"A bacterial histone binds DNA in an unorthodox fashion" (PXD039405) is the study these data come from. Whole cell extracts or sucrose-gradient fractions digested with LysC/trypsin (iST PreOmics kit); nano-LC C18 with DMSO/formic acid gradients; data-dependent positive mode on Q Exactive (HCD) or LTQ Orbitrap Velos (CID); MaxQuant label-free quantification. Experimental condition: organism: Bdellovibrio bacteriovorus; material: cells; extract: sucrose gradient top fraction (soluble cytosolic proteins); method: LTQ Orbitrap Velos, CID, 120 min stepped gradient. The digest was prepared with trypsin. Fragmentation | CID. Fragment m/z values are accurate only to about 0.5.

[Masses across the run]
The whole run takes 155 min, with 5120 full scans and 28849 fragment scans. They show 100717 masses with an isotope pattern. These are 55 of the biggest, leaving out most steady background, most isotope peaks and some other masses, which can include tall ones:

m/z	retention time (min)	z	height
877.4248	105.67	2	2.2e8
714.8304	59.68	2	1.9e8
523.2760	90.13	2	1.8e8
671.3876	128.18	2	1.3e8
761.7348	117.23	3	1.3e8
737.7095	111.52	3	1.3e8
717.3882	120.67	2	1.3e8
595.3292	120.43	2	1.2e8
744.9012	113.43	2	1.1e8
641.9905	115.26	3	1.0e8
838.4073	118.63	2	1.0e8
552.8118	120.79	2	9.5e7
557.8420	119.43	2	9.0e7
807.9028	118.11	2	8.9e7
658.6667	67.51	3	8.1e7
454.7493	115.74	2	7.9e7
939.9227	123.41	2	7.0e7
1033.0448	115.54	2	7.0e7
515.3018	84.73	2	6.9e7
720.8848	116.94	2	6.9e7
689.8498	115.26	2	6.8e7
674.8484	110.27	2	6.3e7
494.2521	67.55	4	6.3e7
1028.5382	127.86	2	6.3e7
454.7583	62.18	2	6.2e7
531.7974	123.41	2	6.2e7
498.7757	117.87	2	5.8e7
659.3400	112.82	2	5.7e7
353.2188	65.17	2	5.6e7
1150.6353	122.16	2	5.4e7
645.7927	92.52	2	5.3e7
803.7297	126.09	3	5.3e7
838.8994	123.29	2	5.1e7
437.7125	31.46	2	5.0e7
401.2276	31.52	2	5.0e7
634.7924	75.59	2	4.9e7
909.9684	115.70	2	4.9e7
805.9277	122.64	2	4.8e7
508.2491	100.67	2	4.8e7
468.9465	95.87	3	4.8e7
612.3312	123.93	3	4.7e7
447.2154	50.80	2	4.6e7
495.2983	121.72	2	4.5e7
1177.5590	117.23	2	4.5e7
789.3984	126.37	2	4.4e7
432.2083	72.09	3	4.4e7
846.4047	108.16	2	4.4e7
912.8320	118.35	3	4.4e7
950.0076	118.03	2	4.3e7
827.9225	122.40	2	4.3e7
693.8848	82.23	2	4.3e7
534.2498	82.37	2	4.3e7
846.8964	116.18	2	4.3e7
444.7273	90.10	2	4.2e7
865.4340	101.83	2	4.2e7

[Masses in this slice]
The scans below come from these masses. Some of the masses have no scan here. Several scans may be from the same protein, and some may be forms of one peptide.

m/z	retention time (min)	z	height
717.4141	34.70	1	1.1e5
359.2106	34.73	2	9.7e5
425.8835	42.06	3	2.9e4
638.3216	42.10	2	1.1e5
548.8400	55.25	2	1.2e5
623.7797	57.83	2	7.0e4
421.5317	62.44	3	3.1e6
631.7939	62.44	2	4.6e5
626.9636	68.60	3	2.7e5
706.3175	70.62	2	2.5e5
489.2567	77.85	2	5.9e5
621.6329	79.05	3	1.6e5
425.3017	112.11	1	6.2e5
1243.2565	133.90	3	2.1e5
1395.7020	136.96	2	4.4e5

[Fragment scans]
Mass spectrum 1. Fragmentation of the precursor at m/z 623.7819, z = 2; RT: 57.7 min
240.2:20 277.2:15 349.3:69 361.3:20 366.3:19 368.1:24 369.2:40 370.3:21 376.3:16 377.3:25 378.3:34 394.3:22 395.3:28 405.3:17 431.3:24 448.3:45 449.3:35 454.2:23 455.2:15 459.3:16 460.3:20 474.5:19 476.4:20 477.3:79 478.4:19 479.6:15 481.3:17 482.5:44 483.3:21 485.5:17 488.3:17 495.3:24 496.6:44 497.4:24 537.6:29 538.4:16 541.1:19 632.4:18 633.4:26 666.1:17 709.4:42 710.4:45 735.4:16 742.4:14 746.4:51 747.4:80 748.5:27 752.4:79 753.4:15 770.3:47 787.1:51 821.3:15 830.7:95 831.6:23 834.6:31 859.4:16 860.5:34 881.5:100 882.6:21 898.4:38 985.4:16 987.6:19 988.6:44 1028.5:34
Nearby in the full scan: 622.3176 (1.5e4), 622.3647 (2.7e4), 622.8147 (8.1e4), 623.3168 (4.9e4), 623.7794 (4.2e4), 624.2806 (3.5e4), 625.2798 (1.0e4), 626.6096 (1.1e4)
Marked peaks: y3+ +SSR (349.3), y4+ +Q (477.3), y6+ +QF (752.4), y7+ +E (881.5), y8+ +M(+15.99) (1028.5), b3+ +AFM(+15.99) (366.3), b4+ +E (495.3), b6+ +QF (770.3), b7+ +Q (898.4), b8+ +S (985.4), y4-NH3+ (460.3), y6-NH3+ (735.4), y4+ iso1 (478.4), y6+ iso1 (753.4), y7+ iso1 (882.6)
First choice: AFM(+15.99)EQFQSSR
Match confidence: firm, 99%
From: Uncharacterized protein (Bd0718, Q6MPX1)

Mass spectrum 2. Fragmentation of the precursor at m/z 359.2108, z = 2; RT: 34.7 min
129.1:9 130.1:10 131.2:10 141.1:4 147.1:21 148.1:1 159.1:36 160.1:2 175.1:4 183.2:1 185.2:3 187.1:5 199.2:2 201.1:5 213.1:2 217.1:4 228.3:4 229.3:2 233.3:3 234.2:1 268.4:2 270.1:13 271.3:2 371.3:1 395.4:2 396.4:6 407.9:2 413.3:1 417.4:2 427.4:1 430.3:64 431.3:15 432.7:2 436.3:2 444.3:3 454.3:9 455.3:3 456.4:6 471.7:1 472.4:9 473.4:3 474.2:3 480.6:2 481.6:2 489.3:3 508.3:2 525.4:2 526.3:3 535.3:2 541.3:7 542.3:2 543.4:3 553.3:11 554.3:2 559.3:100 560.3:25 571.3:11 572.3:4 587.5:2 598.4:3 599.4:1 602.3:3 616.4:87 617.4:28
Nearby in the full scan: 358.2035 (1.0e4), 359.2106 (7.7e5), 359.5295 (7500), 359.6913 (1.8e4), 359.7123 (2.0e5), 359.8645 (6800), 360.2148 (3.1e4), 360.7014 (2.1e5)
Marked peaks: y1+ +K (147.1), y4+ +ALV (430.3), y5+ +E (559.3), y6+ +G (616.4), b2+ +TG (159.1), b5+ +EAL (472.4), b6+ +V (571.3), y1-H2O+ (129.1), y1-NH3+ (130.1), y2-H2O+ (228.3), y5-H2O+ (541.3), y6-H2O+ (598.4), b2-H2O+ (141.1), b3-H2O+ (270.1), b5-H2O+ (454.3), b6-H2O+ (553.3), a2+ (131.2), y4+ iso1 (431.3), b5-H2O+ iso1 (455.3), b5+ iso1 (473.4), b6-H2O+ iso1 (554.3), y5+ iso1 (560.3), b6+ iso1 (572.3), y6+ iso1 (617.4)
First choice: TGEALVK
Match confidence: good, 90%
From: DNA-directed RNA polymerase subunit beta (rpoB, Q6MJ09)

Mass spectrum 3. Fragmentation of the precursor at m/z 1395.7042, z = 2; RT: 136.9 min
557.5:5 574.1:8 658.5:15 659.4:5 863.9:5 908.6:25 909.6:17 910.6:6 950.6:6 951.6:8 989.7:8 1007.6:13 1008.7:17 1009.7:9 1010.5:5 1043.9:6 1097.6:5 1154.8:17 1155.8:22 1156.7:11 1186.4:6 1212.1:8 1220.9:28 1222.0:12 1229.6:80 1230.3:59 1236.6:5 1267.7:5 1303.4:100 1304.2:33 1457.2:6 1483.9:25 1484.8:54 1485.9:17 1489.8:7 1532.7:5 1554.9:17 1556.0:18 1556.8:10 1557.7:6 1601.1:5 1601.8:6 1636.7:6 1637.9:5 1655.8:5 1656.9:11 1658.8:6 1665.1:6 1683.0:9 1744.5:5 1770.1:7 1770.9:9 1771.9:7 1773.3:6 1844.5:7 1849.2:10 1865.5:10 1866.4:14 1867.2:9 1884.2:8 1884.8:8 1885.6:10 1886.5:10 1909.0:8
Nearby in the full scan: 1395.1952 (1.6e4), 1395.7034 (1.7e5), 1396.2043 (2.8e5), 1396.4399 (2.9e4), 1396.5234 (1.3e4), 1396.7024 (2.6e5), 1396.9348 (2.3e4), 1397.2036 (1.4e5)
Marked peaks: y5+ (557.5), y6+ +T (658.5), y8+ +SY (908.6), y9+ +V (1007.6), y10+ +F (1154.8), y13+ +SLE (1483.9), y14+ +A (1554.9), y15+ +T (1655.8), y16+ +N (1770.1), y22++ (1229.6), b11+ (1236.6), y9-H2O+ (989.7), b14-H2O+ (1489.8), y6+ iso1 (659.4), y8+ iso1 (909.6), y14+ iso1 (1556.0)
First choice: SVFPITDFNNTASLEFVSYTLEPAK
Match confidence: good, 90%
From: DNA-directed RNA polymerase subunit beta (rpoB, Q6MJ09)

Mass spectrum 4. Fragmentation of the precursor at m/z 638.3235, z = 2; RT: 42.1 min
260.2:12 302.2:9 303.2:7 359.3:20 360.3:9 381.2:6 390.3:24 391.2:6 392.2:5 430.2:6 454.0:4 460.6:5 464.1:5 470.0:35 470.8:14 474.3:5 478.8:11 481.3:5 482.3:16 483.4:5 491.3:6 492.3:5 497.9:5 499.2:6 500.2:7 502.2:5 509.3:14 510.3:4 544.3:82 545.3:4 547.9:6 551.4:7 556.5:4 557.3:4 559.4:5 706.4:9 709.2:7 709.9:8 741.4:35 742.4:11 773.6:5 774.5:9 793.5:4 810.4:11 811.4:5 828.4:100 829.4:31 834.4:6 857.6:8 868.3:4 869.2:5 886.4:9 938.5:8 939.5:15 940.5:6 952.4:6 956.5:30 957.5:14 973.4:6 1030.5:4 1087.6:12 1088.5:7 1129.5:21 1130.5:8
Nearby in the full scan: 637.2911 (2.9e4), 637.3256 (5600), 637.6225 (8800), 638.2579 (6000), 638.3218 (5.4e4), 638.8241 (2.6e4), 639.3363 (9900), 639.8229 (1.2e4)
Marked peaks: y3+ +GVK (303.2), y4+ +S (390.3), y7+ +LTH (741.4), y8+ +S (828.4), y9+ +Q (956.5), y9++ (478.8), y10+ +M (1087.6), y10++ (544.3), b8+ (886.4), b9+ +S (973.4), b10+ +G (1030.5), b11+ +V (1129.5), y5-H2O+ (509.3), y8-H2O+ (810.4), y9-H2O+ (938.5), y9-NH3+ (939.5), b3-H2O+ (302.2), b4-H2O+ (430.2), b8-H2O+ (868.3), y4+ iso1 (391.2), y7+ iso1 (742.4), y8+ iso1 (829.4), y9-NH3+ iso1 (940.5), y9+ iso1 (957.5), y10+ iso1 (1088.5), b11+ iso1 (1130.5)
First choice: STMQSLTHSGVK
Match confidence: firm, 99%
From: Uncharacterized protein (Bd0718, Q6MPX1)

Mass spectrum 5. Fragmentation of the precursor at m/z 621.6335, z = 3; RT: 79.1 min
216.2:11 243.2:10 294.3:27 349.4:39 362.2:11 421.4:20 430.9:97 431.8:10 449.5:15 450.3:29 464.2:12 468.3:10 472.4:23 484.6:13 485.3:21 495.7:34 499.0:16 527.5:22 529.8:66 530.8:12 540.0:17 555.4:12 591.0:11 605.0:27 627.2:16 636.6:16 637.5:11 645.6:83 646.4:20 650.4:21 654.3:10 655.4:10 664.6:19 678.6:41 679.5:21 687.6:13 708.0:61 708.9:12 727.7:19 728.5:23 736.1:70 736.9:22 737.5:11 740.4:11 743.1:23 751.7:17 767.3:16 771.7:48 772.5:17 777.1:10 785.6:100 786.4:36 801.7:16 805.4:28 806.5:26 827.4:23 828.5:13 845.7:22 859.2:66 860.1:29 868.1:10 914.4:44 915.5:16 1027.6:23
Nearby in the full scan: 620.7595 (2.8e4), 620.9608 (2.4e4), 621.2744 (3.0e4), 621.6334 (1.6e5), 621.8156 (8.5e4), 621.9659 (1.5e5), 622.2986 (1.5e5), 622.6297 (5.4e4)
Marked peaks: y2+ +FK (294.3), y4+ +GV (450.3), y8+ (805.4), y12++ (645.6), y12+++ (430.9), y14++ +PD (751.7), b3+ +DMD (362.2), b8++ (472.4), b9++ +D (529.8), b12++ +AGL (650.4), b14++ +NG (736.1), b15++ +V (785.6), b16++ +F (859.2)
First choice: DMDPDRRGDAGLNGVFK
Match confidence: firm, 98%
From: DNA-directed RNA polymerase subunit beta (rpoB, Q6MJ09)

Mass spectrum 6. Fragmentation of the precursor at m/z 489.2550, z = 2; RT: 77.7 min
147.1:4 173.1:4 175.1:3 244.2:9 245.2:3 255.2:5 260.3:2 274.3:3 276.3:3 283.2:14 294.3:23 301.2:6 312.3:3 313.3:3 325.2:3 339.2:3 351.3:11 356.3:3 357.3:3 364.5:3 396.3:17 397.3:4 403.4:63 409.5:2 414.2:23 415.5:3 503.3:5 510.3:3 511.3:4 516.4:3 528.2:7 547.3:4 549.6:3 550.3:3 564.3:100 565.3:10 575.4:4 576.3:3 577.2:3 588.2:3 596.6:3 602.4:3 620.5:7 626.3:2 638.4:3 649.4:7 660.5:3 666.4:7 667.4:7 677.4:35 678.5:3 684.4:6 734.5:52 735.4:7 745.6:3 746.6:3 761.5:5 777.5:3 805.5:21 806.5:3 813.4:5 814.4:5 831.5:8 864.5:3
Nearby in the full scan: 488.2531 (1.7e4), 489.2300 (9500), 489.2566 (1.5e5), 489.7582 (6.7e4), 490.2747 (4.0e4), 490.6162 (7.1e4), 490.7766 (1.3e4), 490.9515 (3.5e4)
Marked peaks: y1+ +K (147.1), y2+ +F (294.3), y5+ +NGV (564.3), y6+ +L (677.4), y7+ +G (734.5), y8+ +A (805.5), y8++ (403.4), b2+ +GD (173.1), b3+ +A (244.2), b4+ +G (301.2), b5+ +L (414.2), b6+ +N (528.2), b8+ +GV (684.4), b9+ +F (831.5), y5-NH3+ (547.3), b5-H2O+ (396.3), b6-H2O+ (510.3), b6-NH3+ (511.3), b8-H2O+ (666.4), b8-NH3+ (667.4), b9-H2O+ (813.4), b5-H2O+ iso1 (397.3), y5+ iso1 (565.3), y6+ iso1 (678.5), y7+ iso1 (735.4), y8+ iso1 (806.5)
First choice: GDAGLNGVFK
Match confidence: firm, 99%
From: DNA-directed RNA polymerase subunit beta (rpoB, Q6MJ09)

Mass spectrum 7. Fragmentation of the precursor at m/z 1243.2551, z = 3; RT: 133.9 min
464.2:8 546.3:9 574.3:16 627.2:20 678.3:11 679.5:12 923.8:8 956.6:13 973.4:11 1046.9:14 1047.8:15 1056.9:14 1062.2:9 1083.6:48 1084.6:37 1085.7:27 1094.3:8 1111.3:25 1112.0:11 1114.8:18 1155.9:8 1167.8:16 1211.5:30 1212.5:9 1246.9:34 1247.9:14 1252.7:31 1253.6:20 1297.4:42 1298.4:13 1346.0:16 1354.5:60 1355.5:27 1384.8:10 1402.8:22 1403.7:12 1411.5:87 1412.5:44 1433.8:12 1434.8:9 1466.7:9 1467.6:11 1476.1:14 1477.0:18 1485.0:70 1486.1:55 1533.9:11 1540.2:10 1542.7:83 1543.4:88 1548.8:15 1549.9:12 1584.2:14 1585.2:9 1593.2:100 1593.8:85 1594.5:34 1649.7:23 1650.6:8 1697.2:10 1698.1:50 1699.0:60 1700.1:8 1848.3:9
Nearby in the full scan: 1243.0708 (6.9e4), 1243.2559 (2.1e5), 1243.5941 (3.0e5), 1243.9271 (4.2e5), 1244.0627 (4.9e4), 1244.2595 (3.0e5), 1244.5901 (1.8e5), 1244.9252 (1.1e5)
Marked peaks: y3+ +EC(+57.02)R (464.2), y5+ +VD (678.3), y7+ +YD (956.6), y10+ +PAK (1252.7), y16++ (973.4), y17++ +F (1046.9), y18++ +E (1111.3), y19++ +L (1167.8), y20++ +S (1211.5), y21++ +A (1246.9), y22++ +T (1297.4), y23++ +N (1354.5), y24++ +N (1411.5), y25++ +F (1485.0), y26++ +D (1542.7), y27++ +T (1593.2), y27+++ (1062.2), y28++ +I (1649.7), y29++ +P (1698.1), b30++ (1697.2), b6-H2O+ or y10++ (627.2), y10+ iso1 (1253.6)
First choice: SVFPITDFNNTASLEFVSYTLEPAKYDVDEC(+57.02)R
Match confidence: firm, 99%
From: DNA-directed RNA polymerase subunit beta (rpoB, Q6MJ09)

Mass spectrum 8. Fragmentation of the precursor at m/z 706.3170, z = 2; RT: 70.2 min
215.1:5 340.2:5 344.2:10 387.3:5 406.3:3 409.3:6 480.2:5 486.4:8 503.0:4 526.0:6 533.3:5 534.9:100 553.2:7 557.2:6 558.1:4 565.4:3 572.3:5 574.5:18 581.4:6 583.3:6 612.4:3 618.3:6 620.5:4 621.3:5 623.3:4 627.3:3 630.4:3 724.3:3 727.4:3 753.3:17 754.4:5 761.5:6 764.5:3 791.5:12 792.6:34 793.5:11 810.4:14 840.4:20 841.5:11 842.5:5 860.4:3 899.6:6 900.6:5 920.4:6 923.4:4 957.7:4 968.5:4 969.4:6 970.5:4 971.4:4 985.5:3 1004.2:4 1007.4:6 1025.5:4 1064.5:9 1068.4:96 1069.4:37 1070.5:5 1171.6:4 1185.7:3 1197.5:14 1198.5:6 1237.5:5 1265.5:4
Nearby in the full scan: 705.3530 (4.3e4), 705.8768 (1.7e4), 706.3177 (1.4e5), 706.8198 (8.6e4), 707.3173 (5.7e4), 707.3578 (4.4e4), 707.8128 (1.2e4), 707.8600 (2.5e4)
Marked peaks: y6+ (791.5), y7+ +E (920.4), y9+ +GS (1064.5), b6+ (621.3), b9+ +QEM(+15.99) (1025.5), b11+ +IV (1237.5), y10-H2O++ (574.5), b8-H2O+ (860.4)
First choice: DMTGSEQEM(+15.99)IVR
Match confidence: good, 90%
Alternative assignments: TLEPMSAEM(+15.99)MQK (speculative, 5%)
More than one peptide fits the precursor and some of the fragments.
From: Uncharacterized protein (Bd0718, Q6MPX1)

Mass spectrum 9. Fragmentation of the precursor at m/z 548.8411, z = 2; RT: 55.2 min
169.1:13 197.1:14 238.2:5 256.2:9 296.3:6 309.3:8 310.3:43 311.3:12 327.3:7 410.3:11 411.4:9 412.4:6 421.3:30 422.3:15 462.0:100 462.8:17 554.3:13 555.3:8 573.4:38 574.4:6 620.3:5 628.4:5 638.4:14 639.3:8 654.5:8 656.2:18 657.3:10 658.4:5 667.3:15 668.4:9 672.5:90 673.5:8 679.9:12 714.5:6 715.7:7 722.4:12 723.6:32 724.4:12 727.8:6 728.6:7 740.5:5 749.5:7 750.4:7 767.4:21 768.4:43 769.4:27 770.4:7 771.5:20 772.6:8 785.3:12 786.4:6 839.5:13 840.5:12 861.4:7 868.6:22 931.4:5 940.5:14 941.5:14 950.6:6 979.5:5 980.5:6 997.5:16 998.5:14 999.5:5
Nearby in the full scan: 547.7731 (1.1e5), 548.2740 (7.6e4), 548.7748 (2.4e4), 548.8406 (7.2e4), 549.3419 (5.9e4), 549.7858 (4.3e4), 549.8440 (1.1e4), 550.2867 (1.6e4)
Marked peaks: no assignments
First choice: unidentified

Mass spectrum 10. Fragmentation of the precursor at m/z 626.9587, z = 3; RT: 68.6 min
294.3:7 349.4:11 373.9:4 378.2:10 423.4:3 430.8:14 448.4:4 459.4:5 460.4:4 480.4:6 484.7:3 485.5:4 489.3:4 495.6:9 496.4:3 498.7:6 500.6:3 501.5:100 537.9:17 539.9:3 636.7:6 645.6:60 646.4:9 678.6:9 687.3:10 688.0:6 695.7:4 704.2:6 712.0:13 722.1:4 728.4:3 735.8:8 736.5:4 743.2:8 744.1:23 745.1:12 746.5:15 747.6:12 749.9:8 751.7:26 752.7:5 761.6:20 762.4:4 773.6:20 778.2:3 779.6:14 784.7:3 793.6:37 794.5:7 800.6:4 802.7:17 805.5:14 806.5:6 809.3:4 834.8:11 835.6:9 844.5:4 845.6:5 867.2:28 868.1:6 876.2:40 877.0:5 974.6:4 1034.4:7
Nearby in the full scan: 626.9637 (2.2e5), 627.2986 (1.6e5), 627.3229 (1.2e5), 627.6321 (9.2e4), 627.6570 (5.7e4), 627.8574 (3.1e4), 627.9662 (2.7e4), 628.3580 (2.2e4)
Relative to scan 5, the neutral mass is about 15.98 Da heavier. The peaks in common include scan 5's y2+, y8+, y12++, y12+++ and y14++. Shifted by that mass, divided by the ion's charge: that scan's b3+ to 378.2, b9++ to 537.9, b14++ to 744.1, b15++ to 793.6, b16++ to 867.2.
Marked peaks: y2+ +FK (294.3), y8+ (805.5), y10++ +GD (489.3), y12++ +RR (645.6), y12+++ (430.8), y14++ +PD (751.7), y14+++ (501.5), b3+ +DM(+15.99)D (378.2), b6+ +PDR (746.5), b9++ +RGD (537.9), b14++ (744.1), b15++ +V (793.6), b16++ +F (867.2), b6-H2O+ (728.4), y8+ iso1 (806.5)
First choice: DM(+15.99)DPDRRGDAGLNGVFK
Match confidence: good, 90%
From: DNA-directed RNA polymerase subunit beta (rpoB, Q6MJ09)

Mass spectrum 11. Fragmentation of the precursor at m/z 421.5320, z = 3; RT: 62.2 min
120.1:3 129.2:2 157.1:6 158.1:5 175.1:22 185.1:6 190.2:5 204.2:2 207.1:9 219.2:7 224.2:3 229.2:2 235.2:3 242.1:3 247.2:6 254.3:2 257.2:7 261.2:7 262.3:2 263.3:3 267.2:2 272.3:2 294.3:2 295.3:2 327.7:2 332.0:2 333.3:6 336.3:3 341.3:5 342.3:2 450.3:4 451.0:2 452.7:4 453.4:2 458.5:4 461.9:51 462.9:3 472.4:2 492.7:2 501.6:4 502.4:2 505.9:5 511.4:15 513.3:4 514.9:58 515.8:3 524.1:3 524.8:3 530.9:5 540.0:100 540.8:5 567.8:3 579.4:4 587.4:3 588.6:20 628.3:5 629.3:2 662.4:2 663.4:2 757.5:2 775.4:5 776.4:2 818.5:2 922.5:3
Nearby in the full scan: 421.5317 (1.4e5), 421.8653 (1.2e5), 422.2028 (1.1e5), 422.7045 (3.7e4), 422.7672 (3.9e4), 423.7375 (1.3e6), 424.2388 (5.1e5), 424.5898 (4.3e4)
Marked peaks: y2+ +GK (204.2), y3+ +G (261.2), y5+ +HD (513.3), y6+ +D (628.3), y7+ +F (775.4), y8+ +F (922.5), y8++ (461.9), y9++ +V (511.4), y10++ +G (540.0), y11++ +P (588.6), b2+ +SP (185.1), b3+ +G (242.1), b4+ +V (341.3), b3-H2O+ (224.2), a2+ (157.1), Imm-F (120.1), y6+ iso1 (629.3), y7+ iso1 (776.4)
First choice: SPGVFFDHDGGK
Match confidence: firm, 99%
From: DNA-directed RNA polymerase subunit beta (rpoB, Q6MJ09)

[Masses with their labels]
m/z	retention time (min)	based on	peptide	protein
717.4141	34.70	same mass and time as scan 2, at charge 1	TGEALVK	rpoB
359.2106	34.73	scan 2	TGEALVK	rpoB
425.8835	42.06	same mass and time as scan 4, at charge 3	STMQSLTHSGVK	Uncharacterized protein (Q6MPX1)
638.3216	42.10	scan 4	STMQSLTHSGVK	Uncharacterized protein (Q6MPX1)
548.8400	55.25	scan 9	not assigned	-
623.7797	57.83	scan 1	AFM(+15.99)EQFQSSR	Uncharacterized protein (Q6MPX1)
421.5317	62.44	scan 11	SPGVFFDHDGGK	rpoB
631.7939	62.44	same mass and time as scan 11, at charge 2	SPGVFFDHDGGK	rpoB
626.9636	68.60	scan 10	DM(+15.99)DPDRRGDAGLNGVFK	rpoB
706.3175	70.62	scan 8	DMTGSEQEM(+15.99)IVR	Uncharacterized protein (Q6MPX1)
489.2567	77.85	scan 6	GDAGLNGVFK	rpoB
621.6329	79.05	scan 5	DMDPDRRGDAGLNGVFK	rpoB
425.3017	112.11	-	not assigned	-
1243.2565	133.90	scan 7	SVFPITDFNNTASLEFVSYTLEPAKYDVDEC(+57.02)R	rpoB
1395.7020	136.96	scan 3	SVFPITDFNNTASLEFVSYTLEPAK	rpoB

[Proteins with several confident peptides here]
- Scans 1, 4 and 8: 3 peptides of Uncharacterized protein (Bd0718, Q6MPX1). These scans cover residues 35-44, 306-317 and 540-551 of its 578 residues.
- Scans 2, 3, 5, 6, 7, 10 and 11: 6 peptides of DNA-directed RNA polymerase subunit beta (rpoB, Q6MJ09). These scans cover residues 54-102, 170-181 and 278-284 of its 1412 residues.